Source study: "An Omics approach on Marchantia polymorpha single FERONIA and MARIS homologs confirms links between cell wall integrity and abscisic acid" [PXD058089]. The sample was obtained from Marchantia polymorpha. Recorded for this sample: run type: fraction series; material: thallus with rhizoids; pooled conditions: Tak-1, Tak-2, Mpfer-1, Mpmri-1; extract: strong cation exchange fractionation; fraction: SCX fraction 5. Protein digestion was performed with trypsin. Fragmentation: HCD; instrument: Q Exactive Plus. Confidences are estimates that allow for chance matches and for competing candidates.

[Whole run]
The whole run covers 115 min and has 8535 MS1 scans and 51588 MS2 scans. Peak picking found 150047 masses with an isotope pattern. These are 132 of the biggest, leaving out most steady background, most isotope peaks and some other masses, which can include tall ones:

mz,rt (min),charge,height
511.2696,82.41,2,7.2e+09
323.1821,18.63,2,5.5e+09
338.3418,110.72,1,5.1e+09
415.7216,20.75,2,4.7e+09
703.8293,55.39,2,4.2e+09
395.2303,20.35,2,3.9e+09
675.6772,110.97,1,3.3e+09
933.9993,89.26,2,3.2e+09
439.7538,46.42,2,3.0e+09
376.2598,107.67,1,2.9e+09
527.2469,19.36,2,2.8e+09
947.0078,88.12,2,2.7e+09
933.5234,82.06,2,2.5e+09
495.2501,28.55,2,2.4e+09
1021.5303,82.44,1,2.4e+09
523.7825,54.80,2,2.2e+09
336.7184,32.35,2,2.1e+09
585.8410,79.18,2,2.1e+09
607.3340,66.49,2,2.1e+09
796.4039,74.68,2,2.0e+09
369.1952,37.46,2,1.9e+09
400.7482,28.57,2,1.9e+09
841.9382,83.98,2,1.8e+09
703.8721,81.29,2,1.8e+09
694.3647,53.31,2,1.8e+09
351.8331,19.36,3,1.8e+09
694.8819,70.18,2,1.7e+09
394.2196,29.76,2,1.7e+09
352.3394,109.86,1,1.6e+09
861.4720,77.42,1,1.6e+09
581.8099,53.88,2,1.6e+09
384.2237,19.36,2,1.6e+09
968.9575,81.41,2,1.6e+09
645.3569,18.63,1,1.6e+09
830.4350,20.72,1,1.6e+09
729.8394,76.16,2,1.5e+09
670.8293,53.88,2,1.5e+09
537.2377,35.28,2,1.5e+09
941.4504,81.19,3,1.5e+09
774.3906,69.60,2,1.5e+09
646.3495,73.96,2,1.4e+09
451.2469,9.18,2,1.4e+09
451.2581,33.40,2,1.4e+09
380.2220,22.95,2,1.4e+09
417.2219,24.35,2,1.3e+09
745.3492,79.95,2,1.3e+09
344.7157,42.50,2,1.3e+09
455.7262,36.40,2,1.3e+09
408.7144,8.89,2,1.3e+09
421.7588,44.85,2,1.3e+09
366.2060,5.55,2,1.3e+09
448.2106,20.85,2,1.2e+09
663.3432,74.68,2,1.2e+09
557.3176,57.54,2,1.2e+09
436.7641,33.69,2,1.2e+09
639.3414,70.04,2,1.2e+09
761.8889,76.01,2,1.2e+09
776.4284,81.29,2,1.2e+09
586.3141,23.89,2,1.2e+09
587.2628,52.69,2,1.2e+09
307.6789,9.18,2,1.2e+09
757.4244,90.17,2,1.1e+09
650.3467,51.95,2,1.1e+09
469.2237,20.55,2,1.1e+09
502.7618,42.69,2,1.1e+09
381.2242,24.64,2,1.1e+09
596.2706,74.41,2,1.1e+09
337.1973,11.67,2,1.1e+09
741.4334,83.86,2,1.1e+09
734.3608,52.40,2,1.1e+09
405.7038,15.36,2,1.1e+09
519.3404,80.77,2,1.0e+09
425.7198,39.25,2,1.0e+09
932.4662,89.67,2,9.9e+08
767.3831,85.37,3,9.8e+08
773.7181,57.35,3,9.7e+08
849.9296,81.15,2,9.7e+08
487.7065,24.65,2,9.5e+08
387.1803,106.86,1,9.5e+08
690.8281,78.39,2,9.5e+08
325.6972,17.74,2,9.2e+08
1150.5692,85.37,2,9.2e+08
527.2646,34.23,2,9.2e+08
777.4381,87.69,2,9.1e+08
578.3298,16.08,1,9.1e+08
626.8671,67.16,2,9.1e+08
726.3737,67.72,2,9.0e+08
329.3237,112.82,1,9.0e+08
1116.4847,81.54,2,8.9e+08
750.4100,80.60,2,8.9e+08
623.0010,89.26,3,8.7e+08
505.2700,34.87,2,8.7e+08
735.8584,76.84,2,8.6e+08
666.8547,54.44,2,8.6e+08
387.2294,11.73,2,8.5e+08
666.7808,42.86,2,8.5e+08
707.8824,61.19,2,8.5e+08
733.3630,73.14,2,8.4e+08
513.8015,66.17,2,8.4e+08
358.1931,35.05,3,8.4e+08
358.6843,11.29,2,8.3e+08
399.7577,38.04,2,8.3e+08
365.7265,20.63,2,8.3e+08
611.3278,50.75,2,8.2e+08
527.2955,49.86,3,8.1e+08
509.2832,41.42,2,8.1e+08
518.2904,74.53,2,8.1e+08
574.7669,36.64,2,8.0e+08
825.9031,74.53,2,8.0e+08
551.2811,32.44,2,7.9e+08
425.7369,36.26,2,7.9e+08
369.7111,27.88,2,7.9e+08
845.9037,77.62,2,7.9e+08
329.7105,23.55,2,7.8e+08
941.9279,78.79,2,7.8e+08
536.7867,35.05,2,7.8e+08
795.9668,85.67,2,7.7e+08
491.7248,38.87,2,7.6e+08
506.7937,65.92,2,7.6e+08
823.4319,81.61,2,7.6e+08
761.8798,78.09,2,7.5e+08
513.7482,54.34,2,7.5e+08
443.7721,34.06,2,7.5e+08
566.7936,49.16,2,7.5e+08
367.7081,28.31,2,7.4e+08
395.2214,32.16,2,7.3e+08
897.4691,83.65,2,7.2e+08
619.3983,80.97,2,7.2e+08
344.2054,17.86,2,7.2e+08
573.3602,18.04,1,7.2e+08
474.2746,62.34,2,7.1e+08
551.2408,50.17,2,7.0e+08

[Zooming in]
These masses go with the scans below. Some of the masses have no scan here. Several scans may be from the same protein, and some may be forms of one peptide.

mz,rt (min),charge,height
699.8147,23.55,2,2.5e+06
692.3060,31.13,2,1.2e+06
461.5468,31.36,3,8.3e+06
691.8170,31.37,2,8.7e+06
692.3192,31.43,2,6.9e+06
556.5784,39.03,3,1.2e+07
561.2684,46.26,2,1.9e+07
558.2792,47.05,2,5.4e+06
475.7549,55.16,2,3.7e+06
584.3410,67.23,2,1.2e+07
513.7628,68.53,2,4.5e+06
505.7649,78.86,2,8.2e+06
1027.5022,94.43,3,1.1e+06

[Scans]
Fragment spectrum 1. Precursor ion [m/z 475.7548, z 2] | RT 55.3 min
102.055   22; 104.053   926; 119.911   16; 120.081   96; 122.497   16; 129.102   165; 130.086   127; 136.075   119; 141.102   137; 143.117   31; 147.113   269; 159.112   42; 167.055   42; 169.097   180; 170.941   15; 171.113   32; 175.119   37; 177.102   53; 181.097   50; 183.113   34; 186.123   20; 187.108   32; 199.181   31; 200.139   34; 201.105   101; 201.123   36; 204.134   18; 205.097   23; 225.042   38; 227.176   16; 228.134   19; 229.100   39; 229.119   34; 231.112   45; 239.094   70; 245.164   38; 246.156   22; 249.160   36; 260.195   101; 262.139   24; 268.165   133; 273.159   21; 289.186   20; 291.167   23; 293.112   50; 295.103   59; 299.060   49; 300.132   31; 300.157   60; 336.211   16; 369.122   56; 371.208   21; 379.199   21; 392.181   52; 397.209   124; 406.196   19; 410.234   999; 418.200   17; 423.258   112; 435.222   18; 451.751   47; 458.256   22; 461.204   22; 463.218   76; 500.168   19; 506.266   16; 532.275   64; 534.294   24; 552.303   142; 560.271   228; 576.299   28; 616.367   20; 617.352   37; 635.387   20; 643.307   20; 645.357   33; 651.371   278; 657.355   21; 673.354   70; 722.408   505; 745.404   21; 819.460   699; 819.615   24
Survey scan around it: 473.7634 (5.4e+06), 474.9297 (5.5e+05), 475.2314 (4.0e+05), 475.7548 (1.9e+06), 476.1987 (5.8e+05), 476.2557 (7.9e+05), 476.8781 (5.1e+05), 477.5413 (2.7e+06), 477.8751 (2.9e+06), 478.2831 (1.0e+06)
Likeliest peptide: MPAVEYIK
Confidence in the match: high
Source protein: Uncharacterized protein (AXG93_4601s1160, A0A176VZ45)
Labelled peaks:
m/z 410.23: y7++
m/z 104.05: imm. M
m/z 819.46: y7
m/z 722.41: y6
m/z 651.37: y5
m/z 147.11: y1
m/z 560.27: int PAVEY
m/z 169.10: int PA
m/z 129.10: y1-H2O
m/z 552.30: y4
m/z 141.10: int PA-CO
m/z 268.17: int PAV
m/z 130.09: y1-NH3
m/z 397.21: int PAVE
m/z 136.08: imm. Y
m/z 423.26: y3
m/z 201.11: a2
m/z 260.20: y2
m/z 463.22: int AVEY
m/z 673.35: int PAVEYI
m/z 300.16: int AVE
m/z 392.18: int VEY
m/z 293.11: int EY
m/z 229.10: b2
m/z 201.12: int VE-CO
m/z 229.12: int VE
m/z 171.11: int AV
m/z 143.12: int AV-CO
m/z 534.29: y4-H2O
m/z 102.06: imm. E
m/z 406.20: int EYI

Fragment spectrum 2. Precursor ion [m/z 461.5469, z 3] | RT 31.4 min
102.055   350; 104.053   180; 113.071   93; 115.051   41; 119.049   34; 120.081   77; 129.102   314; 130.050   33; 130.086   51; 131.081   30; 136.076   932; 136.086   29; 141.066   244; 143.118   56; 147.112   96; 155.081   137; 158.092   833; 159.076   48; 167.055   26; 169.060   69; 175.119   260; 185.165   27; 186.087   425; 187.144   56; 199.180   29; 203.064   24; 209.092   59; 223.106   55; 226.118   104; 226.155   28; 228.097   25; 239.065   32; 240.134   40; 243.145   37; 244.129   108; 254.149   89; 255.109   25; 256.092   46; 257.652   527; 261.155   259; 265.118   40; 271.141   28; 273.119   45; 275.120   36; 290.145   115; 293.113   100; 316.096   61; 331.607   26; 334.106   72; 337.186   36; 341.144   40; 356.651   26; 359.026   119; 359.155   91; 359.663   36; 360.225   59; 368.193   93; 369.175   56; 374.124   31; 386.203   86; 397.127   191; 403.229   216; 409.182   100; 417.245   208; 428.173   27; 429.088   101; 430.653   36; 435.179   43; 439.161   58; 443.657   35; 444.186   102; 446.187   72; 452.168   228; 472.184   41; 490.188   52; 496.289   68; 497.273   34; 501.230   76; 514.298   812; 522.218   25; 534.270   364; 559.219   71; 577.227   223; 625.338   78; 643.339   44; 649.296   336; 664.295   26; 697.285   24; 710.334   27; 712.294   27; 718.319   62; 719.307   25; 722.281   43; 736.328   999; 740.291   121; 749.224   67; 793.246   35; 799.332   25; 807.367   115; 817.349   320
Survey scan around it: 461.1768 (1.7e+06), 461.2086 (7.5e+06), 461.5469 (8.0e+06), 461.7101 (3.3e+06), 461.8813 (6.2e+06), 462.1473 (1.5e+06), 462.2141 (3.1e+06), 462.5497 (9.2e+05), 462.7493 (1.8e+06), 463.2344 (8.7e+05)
Likeliest peptide: DKDSMYEPGVNK
Confidence in the match: high
Source protein: Uncharacterized protein (AXG93_4601s1160, A0A176VZ45)
Labelled peaks:
m/z 136.08: imm. Y
m/z 514.30: y5
m/z 257.65: y5++
m/z 102.06: imm. E
m/z 129.10: y1-H2O
m/z 261.16: y2
m/z 577.23: b5
m/z 417.25: y4
m/z 104.05: imm. M
m/z 740.29: b6
m/z 244.13: b2
m/z 226.12: b2-H2O
m/z 147.11: y1
m/z 368.19: int PGVN
m/z 359.16: b3
m/z 254.15: int PGV
m/z 334.11: int DSM
m/z 446.19: b4
m/z 559.22: b5-H2O
m/z 316.10: int DSM-H2O
m/z 360.23: y3
m/z 130.09: y1-NH3
m/z 643.34: y6
m/z 722.28: b6-H2O
m/z 341.14: b3-H2O
m/z 243.15: y2-H2O
m/z 497.27: y5-NH3
m/z 131.08: y2++
m/z 271.14: int GVN
m/z 428.17: b4-H2O
m/z 712.29: a6
Probable second peptide in the scan: NASDMLDR (2+, m/z 461.21): y1 175.12, b2 186.09, b3 273.12, y2 290.15, y3 403.23, y4 534.27, y5 649.30, y6 736.33, y7 807.37

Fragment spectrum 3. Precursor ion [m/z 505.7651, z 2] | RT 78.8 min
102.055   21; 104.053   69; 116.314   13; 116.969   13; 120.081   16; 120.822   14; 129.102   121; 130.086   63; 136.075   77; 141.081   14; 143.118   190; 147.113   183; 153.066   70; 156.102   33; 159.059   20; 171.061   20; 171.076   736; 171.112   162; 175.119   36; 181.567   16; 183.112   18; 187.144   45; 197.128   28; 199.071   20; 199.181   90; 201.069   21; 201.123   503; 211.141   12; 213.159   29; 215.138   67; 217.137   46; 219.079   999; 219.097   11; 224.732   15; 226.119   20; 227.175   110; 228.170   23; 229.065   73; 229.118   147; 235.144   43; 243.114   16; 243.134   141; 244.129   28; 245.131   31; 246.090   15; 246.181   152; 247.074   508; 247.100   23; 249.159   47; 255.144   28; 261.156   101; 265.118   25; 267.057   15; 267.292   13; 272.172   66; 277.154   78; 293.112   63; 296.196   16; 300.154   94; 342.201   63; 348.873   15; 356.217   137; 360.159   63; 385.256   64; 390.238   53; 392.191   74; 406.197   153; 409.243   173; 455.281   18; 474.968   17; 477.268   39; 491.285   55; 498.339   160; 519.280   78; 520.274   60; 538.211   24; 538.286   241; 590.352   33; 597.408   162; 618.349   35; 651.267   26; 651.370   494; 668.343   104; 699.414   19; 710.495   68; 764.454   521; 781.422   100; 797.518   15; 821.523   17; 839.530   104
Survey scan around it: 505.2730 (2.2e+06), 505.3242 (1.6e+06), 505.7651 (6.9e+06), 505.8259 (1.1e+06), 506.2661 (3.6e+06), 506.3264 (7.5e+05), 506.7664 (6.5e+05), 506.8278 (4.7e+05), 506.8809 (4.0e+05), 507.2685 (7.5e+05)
Likeliest peptide: DMLLEYVK
Confidence in the match: high
Source protein: Uncharacterized protein (AXG93_4601s1160, A0A176VZ45)
Labelled peaks:
m/z 219.08: a2
m/z 764.45: y6
m/z 247.07: b2
m/z 651.37: y5
m/z 538.29: y4
m/z 147.11: y1
m/z 409.24: y3
m/z 406.20: int LEY
m/z 246.18: y2
m/z 243.13: int LE
m/z 356.22: int LLE
m/z 129.10: y1-H2O
m/z 227.18: int LL
m/z 199.18: int LL-CO
m/z 519.28: int LLEY
m/z 136.08: imm. Y
m/z 229.07: b2-H2O
m/z 104.05: imm. M
m/z 215.14: int LE-CO
m/z 130.09: y1-NH3
m/z 360.16: b3
m/z 293.11: int EY
m/z 520.27: y4-H2O
m/z 217.14: int ML-CO
m/z 245.13: int ML
m/z 265.12: int EY-CO
m/z 228.17: y2-H2O
m/z 102.06: imm. E
Probable second peptide in the scan: AVELVIIPR (2+, m/z 505.32): b2 171.11, y1 175.12, y2 272.17, b3 300.15, y3 385.26, y4 498.34, y5 597.41, y6 710.50, y7 839.53

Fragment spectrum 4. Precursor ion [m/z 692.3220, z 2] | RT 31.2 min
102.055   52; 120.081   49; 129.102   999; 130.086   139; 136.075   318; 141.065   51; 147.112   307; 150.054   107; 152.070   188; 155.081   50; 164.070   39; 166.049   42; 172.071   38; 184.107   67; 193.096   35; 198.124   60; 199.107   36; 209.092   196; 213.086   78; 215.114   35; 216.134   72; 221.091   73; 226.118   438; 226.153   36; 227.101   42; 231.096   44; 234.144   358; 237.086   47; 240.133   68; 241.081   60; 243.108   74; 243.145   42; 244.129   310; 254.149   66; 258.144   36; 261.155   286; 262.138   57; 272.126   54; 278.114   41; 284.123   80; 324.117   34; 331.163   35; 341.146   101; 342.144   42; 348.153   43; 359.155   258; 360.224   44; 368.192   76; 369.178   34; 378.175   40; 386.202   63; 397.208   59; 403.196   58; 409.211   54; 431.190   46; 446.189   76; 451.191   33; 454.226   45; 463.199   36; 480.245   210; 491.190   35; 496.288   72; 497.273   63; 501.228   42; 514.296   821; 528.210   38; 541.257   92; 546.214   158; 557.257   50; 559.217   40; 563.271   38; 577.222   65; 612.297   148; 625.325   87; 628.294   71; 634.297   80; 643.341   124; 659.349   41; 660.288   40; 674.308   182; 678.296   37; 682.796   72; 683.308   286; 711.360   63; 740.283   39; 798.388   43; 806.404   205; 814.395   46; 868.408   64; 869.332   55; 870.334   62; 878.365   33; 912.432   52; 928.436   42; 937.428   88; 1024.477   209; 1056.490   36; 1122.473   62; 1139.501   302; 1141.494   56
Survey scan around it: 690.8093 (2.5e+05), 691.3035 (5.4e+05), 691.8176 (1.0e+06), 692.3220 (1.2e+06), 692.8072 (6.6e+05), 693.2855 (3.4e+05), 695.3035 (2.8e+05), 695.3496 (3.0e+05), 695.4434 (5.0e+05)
Likeliest peptide: DKDSMYEPGVNK selected as M+1
Confidence in the match: fairly high
Source protein: Uncharacterized protein (AXG93_4601s1160, A0A176VZ45)
Labelled peaks:
m/z 129.10: y1-H2O
m/z 514.30: y5
m/z 226.12: b2-H2O
m/z 136.08: imm. Y
m/z 244.13: b2
m/z 147.11: y1
m/z 1139.50: y10
m/z 261.16: y2
m/z 683.31: precursor-NH3++
m/z 359.16: b3
m/z 1024.48: y9
m/z 806.40: y7
m/z 130.09: y1-NH3
m/z 643.34: y6
m/z 341.15: b3-H2O
m/z 625.33: y6-H2O
m/z 634.30: y11++
m/z 284.12: int EPG
m/z 446.19: b4
m/z 368.19: int PGVN
m/z 216.13: a2
m/z 254.15: int PGV
m/z 577.22: b5
m/z 497.27: y5-NH3
m/z 1122.47: b10
m/z 870.33: b7 isotope
m/z 869.33: b7
m/z 102.06: imm. E
m/z 155.08: int PG
m/z 360.22: y3
m/z 227.10: b2-NH3
m/z 243.15: y2-H2O
m/z 559.22: b5-H2O
m/z 740.28: b6
m/z 331.16: a3

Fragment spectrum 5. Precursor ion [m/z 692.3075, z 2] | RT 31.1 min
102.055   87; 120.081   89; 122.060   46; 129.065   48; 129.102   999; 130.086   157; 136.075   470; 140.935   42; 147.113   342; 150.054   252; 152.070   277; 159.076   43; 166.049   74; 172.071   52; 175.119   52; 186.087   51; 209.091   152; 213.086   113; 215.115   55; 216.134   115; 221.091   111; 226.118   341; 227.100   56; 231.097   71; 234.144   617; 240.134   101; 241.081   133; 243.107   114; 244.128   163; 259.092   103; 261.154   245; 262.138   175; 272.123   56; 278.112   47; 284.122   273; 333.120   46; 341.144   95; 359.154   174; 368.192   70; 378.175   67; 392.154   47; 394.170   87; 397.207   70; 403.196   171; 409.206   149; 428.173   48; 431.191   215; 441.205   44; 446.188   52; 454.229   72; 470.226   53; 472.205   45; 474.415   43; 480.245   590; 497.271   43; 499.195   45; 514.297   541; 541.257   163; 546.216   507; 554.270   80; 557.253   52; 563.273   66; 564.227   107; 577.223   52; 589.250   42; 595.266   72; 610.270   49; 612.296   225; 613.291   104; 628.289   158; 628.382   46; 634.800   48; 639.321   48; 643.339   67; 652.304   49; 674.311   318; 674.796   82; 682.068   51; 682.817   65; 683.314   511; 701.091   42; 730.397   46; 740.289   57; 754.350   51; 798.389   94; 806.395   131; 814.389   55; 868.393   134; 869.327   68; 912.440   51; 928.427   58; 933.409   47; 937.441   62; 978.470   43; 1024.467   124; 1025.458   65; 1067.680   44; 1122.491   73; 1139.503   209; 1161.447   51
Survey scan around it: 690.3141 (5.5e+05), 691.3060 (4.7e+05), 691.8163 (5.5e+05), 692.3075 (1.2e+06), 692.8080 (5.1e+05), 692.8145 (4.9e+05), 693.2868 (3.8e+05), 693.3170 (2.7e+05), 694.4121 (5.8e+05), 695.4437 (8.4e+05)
Likeliest peptide: DKDSMYEPGVNK selected as M+1
Confidence in the match: fairly high
Source protein: Uncharacterized protein (AXG93_4601s1160, A0A176VZ45)
Labelled peaks:
m/z 129.10: y1-H2O
m/z 514.30: y5
m/z 683.31: precursor-H2O++ isotope
m/z 136.08: imm. Y
m/z 147.11: y1
m/z 226.12: b2-H2O
m/z 284.12: int EPG
m/z 261.15: y2
m/z 1139.50: y10
m/z 359.15: b3
m/z 244.13: b2
m/z 130.09: y1-NH3
m/z 806.40: y7
m/z 1024.47: y9
m/z 216.13: a2
m/z 341.14: b3-H2O
m/z 102.06: imm. E
m/z 368.19: int PGVN
m/z 869.33: b7
m/z 643.34: y6
m/z 682.82: precursor-H2O++
m/z 937.44: y8
m/z 740.29: b6
m/z 227.10: b2-NH3
m/z 446.19: b4
m/z 577.22: b5
m/z 428.17: b4-H2O
m/z 497.27: y5-NH3

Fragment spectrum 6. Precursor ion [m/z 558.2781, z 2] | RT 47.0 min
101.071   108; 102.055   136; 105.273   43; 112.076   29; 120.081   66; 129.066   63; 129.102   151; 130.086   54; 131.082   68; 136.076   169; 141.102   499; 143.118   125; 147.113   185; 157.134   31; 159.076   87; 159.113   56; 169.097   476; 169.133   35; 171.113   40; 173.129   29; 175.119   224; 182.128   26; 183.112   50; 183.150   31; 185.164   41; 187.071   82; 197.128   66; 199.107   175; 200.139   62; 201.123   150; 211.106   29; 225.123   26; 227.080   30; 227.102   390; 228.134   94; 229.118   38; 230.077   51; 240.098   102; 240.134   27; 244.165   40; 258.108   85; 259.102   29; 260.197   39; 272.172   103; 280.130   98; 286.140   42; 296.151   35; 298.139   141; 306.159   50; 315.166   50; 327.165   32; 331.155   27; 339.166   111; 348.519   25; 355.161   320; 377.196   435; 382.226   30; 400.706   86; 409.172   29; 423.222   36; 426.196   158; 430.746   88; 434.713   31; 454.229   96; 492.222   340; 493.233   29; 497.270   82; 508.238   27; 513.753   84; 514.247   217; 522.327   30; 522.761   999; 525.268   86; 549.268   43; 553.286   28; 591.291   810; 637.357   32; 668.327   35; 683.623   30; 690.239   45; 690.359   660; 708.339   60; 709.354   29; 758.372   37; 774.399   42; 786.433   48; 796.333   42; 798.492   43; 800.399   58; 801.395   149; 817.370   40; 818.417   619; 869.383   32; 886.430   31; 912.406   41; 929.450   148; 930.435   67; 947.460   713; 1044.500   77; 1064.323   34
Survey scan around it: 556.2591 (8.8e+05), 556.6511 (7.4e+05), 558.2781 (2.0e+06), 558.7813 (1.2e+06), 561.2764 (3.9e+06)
Likeliest peptide: APEQVVDAMR
Confidence in the match: high
Source protein: Uncharacterized protein (AXG93_4601s1160, A0A176VZ45)
Labelled peaks:
m/z 522.76: y9++
m/z 591.29: y5
m/z 947.46: y8
m/z 690.36: y6
m/z 818.42: y7
m/z 141.10: a2
m/z 169.10: b2
m/z 377.20: y3
m/z 227.10: int PE
m/z 492.22: y4
m/z 355.16: int PEQ
m/z 175.12: y1
m/z 514.25: y9-NH3++
m/z 199.11: int PE-CO
m/z 426.20: b4
m/z 801.40: y7-NH3
m/z 929.45: y8-H2O
m/z 298.14: b3
m/z 102.06: imm. E
m/z 101.07: imm. Q
m/z 240.10: int EQ-H2O
m/z 280.13: b3-H2O
m/z 454.23: int PEQV
m/z 228.13: int QV
m/z 159.08: int DA-CO
m/z 525.27: b5
m/z 400.71: y7-H2O++
m/z 258.11: int EQ
m/z 513.75: y9-H2O++
m/z 187.07: int DA
m/z 497.27: a5
m/z 930.44: y8-NH3
m/z 200.14: int QV-CO
m/z 306.16: y2
m/z 549.27: precursor-H2O++
m/z 286.14: int VDA
m/z 296.15: y5++
m/z 668.33: int PEQVVD
m/z 409.17: b4-NH3
m/z 508.24: b5-NH3

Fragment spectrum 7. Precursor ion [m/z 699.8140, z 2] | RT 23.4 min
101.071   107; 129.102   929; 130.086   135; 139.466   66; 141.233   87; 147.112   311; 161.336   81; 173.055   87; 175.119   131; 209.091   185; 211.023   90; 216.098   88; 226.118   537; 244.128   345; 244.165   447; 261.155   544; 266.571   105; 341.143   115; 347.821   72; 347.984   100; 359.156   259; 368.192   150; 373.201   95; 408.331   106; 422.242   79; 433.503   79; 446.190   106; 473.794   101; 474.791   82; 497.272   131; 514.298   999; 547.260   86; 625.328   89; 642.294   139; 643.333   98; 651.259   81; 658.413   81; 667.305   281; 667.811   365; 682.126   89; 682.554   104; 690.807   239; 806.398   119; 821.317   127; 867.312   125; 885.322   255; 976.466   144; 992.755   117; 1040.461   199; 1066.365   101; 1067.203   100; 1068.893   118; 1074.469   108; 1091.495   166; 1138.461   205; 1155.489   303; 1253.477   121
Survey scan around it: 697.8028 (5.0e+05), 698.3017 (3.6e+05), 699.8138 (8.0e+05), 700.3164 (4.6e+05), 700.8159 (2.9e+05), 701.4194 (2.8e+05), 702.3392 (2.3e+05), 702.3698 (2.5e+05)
Compared with scan 2, this peptide measures about 15.99 Da heavier. Shared peaks include scan 2's b2, b3, b4, y1, y2, y5 and y6.
Likeliest peptide: DKDSM(ox)YEPGVNK
Confidence in the match: high
Source protein: Uncharacterized protein (AXG93_4601s1160, A0A176VZ45)
Labelled peaks:
m/z 514.30: y5
m/z 129.10: y1-H2O
m/z 261.16: y2
m/z 226.12: b2-H2O
m/z 667.81: precursor-CH4SO++
m/z 244.13: b2
m/z 147.11: y1
m/z 1155.49: y10
m/z 359.16: b3
m/z 885.32: b7
m/z 690.81: precursor-H2O++
m/z 1138.46: b10
m/z 1040.46: y9
m/z 1091.50: y10-CH4SO
m/z 368.19: int PGVN
m/z 976.47: y9-CH4SO
m/z 642.29: y11++
m/z 130.09: y1-NH3
m/z 497.27: y5-NH3
m/z 867.31: b7-H2O
m/z 806.40: y7
m/z 341.14: b3-H2O
m/z 1074.47: b10-CH4SO
m/z 446.19: b4
m/z 643.33: y6
m/z 625.33: y6-H2O

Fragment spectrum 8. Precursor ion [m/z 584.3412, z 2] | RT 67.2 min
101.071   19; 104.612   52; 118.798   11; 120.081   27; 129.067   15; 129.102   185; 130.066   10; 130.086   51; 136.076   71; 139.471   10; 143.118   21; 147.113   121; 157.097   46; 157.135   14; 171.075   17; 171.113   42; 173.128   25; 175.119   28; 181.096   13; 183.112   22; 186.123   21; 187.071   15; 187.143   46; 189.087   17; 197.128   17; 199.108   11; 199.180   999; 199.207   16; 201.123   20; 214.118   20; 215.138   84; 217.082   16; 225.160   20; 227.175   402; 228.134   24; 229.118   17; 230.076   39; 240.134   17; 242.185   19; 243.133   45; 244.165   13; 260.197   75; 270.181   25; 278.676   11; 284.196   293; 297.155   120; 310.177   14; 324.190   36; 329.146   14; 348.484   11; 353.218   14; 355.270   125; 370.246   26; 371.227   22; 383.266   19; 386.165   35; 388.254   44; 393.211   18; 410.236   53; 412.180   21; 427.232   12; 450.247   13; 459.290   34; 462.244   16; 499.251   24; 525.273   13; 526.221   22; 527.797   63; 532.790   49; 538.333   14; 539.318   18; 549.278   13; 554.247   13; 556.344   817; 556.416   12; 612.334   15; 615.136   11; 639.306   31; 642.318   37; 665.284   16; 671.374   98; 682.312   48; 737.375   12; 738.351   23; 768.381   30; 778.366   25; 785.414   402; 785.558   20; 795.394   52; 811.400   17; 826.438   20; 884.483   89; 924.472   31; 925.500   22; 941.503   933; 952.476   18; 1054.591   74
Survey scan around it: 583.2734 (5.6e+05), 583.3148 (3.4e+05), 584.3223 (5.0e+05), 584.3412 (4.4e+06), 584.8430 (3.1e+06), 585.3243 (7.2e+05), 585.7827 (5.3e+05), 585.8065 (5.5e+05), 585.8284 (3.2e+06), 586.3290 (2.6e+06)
Likeliest peptide: LLGVNDPAQLK
Confidence in the match: high
Source protein: Uncharacterized protein (AXG93_4601s1160, A0A176VZ45)
Labelled peaks:
m/z 199.18: a2
m/z 941.50: y9
m/z 556.34: y5
m/z 227.18: b2
m/z 785.41: y7
m/z 284.20: b3
m/z 129.10: y1-H2O
m/z 355.27: a4
m/z 147.11: y1
m/z 297.16: int PAQ
m/z 671.37: y6
m/z 884.48: y8
m/z 260.20: y2
m/z 1054.59: y10
m/z 527.80: y10++
m/z 130.09: y1-NH3
m/z 157.10: int GV
m/z 388.25: y3
m/z 171.11: int LG
m/z 230.08: int ND
m/z 386.17: int GVND
m/z 459.29: y4
m/z 924.47: y9-NH3
m/z 768.38: y7-NH3
m/z 370.25: y3-H2O
m/z 270.18: int LGV
m/z 371.23: y3-NH3
m/z 186.12: int VN-CO
m/z 412.18: int DPAQ
m/z 143.12: int LG-CO
m/z 214.12: int VN
m/z 101.07: imm. Q
m/z 242.19: y2-H2O
m/z 383.27: b4
m/z 393.21: y7++
m/z 539.32: y5-NH3
m/z 612.33: b6
m/z 329.15: int VND
m/z 278.68: y5++

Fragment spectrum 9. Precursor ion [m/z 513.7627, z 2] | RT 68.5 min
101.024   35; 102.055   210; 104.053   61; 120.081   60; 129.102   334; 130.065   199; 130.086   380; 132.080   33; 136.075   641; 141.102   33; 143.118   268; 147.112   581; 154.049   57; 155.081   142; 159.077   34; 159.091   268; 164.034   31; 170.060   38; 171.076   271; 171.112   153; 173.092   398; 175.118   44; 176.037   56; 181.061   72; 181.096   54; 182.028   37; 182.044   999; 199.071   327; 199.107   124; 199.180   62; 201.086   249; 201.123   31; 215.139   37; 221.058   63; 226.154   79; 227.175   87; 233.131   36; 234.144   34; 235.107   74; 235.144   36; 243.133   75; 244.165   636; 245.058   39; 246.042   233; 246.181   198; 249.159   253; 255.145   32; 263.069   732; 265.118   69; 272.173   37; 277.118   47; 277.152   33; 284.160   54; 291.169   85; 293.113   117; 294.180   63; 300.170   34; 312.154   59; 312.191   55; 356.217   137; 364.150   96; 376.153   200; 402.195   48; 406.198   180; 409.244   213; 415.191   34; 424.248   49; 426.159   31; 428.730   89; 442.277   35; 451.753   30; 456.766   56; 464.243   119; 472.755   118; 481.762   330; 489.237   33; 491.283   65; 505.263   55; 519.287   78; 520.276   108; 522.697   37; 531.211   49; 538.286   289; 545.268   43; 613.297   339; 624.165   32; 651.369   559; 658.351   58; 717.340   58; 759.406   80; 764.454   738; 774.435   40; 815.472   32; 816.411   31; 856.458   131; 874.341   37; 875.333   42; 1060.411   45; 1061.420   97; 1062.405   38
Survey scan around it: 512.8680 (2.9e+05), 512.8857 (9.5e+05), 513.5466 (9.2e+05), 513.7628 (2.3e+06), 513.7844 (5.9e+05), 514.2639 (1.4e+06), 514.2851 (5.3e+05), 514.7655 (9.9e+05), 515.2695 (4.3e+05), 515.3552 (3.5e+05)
Against scan 3, the neutral mass is about 16.00 Da heavier. Shared peaks include that scan's y1, y2, y3, y4, y5 and y6. Shifted by that mass: that scan's b2 to 263.07, b3 to 376.15.
Likeliest peptide: DM(ox)LLEYVK
Confidence in the match: high
Source protein: Uncharacterized protein (AXG93_4601s1160, A0A176VZ45)
Labelled peaks:
m/z 764.45: y6
m/z 263.07: b2
m/z 136.08: imm. Y
m/z 147.11: y1
m/z 651.37: y5
m/z 130.09: y1-NH3
m/z 129.10: y1-H2O
m/z 481.76: precursor-CH4SO++
m/z 199.07: b2-CH4SO
m/z 538.29: y4
m/z 409.24: y3
m/z 102.06: imm. E
m/z 376.15: b3
m/z 246.18: y2
m/z 406.20: int LEY
m/z 356.22: int LLE
m/z 520.28: y4-H2O
m/z 104.05: imm. M
m/z 312.15: b3-CH4SO
m/z 717.34: b6-CH4SO
m/z 505.26: int LEYV
m/z 245.06: b2-H2O
m/z 489.24: b4
m/z 816.41: b7-CH4SO

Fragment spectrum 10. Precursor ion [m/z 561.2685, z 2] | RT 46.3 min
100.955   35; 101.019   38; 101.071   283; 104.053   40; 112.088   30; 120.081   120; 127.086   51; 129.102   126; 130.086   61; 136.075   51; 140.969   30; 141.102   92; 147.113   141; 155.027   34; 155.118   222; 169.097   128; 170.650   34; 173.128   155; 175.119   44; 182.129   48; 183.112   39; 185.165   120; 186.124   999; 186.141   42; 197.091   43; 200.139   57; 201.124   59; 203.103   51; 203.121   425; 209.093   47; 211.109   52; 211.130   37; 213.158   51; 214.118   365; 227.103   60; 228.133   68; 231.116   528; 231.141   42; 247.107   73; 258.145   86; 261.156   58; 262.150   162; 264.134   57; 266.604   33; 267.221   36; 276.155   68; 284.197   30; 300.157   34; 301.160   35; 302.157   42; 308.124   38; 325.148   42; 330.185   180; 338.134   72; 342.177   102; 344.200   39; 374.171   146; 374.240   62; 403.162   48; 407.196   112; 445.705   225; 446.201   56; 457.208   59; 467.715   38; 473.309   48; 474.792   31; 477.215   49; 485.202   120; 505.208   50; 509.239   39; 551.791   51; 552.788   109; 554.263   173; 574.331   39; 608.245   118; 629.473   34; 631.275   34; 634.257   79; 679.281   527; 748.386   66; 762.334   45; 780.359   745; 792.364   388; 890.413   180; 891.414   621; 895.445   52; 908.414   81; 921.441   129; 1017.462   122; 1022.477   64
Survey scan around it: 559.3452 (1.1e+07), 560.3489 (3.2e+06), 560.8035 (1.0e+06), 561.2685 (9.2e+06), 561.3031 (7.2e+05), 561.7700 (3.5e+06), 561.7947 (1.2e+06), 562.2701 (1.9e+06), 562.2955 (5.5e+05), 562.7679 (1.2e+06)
Likeliest peptide: NVQPEFMEK
Confidence in the match: high
Source protein: Uncharacterized protein (AXG93_4601s1160, A0A176VZ45)
Labelled peaks:
m/z 186.12: a2
m/z 780.36: y6
m/z 214.12: b2
m/z 101.07: imm. Q
m/z 445.71: y7-H2O++
m/z 890.41: y7-H2O
m/z 554.26: y4
m/z 374.17: int PEF
m/z 147.11: y1
m/z 129.10: y1-H2O
m/z 120.08: imm. F
m/z 407.20: y3
m/z 342.18: b3
m/z 258.15: y2-H2O
m/z 908.41: y7
m/z 634.26: int PEFME
m/z 276.16: y2
m/z 130.09: y1-NH3
m/z 446.20: y7-NH3++
m/z 505.21: int PEFM
m/z 197.09: b2-NH3
m/z 325.15: b3-NH3
m/z 104.05: imm. M
Probable second peptide in the scan: VMVIAC(cam)ADSR (2+, m/z 561.28): y1 175.12, b2 231.12, y2 262.15, b3 330.19, y5 608.25, y6 679.28, y7 792.36, y9 1022.48

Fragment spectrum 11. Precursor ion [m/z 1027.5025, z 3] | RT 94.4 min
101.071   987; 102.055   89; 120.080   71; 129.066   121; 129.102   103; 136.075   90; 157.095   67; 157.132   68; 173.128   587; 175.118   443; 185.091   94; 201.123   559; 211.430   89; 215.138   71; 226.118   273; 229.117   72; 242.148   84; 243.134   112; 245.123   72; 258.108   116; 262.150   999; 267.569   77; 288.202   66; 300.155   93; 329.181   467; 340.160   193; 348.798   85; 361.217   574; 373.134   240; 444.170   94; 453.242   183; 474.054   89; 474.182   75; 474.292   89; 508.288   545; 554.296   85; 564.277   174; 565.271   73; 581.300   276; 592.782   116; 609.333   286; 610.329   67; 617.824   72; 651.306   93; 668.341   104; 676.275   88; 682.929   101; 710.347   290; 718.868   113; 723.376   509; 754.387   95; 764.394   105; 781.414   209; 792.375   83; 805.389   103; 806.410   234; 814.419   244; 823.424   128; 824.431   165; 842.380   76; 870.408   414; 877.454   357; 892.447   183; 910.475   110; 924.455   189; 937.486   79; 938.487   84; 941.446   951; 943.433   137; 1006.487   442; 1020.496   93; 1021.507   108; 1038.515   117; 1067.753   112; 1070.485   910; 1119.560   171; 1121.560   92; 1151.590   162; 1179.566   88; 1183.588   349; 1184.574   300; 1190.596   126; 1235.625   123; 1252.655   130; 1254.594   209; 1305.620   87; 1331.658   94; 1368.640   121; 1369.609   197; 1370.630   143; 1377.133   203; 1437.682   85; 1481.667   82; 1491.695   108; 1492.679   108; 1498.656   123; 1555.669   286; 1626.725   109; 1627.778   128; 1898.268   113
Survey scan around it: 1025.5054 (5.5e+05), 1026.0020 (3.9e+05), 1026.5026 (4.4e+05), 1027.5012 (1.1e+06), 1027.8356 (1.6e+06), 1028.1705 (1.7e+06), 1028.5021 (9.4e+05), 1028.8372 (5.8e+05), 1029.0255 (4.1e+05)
Likeliest peptide: SLQPQNLQELTTTAGEDALEAM(ox)NTFVSR
Confidence in the match: high
Source protein: Uncharacterized protein (AXG93_4601s1160, A0A176VZ45)
Labelled peaks:
m/z 262.15: y2
m/z 101.07: imm. Q
m/z 941.45: y8
m/z 1070.49: y9
m/z 173.13: a2
m/z 361.22: y3
m/z 201.12: b2
m/z 508.29: y4
m/z 723.38: y6
m/z 329.18: b3
m/z 175.12: y1
m/z 1006.49: y9-CH4SO
m/z 870.41: y7
m/z 877.45: y8-CH4SO
m/z 1183.59: y10
m/z 710.35: int PQNLQE
m/z 609.33: y5
m/z 581.30: int PQNLQ
m/z 226.12: int QP
m/z 373.13: int AGED
m/z 806.41: y7-CH4SO
m/z 781.41: b7
m/z 1254.59: y11
m/z 340.16: int PQN
m/z 453.24: int PQNL
m/z 892.45: b8-NH3
m/z 1151.59: b10
m/z 1252.66: b11
m/z 1498.66: y13
m/z 1235.63: b11-NH3
m/z 129.07: int AG
m/z 1038.52: b9
m/z 258.11: int QE
m/z 243.13: int EL
m/z 1626.73: y15
m/z 1491.70: y14-CH4SO
m/z 1021.51: precursor-H2O+++
m/z 764.39: b7-NH3
m/z 668.34: b6
m/z 300.16: int DAL
m/z 651.31: b6-NH3
m/z 1020.50: b9-H2O
m/z 102.06: imm. E
m/z 554.30: b5
m/z 242.15: int LQ
m/z 1481.67: y13-NH3
m/z 245.12: y2-NH3
m/z 215.14: int LT
m/z 120.08: imm. F

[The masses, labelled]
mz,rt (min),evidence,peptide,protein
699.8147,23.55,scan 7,DKDSM(ox)YEPGVNK,Uncharacterized protein (A0A176VZ45)
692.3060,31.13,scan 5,DKDSMYEPGVNK selected as M+1,Uncharacterized protein (A0A176VZ45)
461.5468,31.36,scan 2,DKDSMYEPGVNK,Uncharacterized protein (A0A176VZ45)
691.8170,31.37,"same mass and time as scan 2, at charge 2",DKDSMYEPGVNK,Uncharacterized protein (A0A176VZ45)
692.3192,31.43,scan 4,DKDSMYEPGVNK selected as M+1,Uncharacterized protein (A0A176VZ45)
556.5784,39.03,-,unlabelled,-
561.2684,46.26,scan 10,NVQPEFMEK,Uncharacterized protein (A0A176VZ45)
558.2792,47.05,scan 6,APEQVVDAMR,Uncharacterized protein (A0A176VZ45)
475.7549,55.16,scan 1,MPAVEYIK,Uncharacterized protein (A0A176VZ45)
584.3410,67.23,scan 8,LLGVNDPAQLK,Uncharacterized protein (A0A176VZ45)
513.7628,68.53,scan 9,DM(ox)LLEYVK,Uncharacterized protein (A0A176VZ45)
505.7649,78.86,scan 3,DMLLEYVK,Uncharacterized protein (A0A176VZ45)
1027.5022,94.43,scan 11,SLQPQNLQELTTTAGEDALEAM(ox)NTFVSR,Uncharacterized protein (A0A176VZ45)

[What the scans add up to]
- Scans 1, 2, 3, 4, 5, 6, 7, 8, 9, 10 and 11: 7 peptides of Uncharacterized protein (AXG93_4601s1160, A0A176VZ45). These scans cover residues 230-246, 251-260, 323-334, 353-360 and 392-430 of its 487 residues.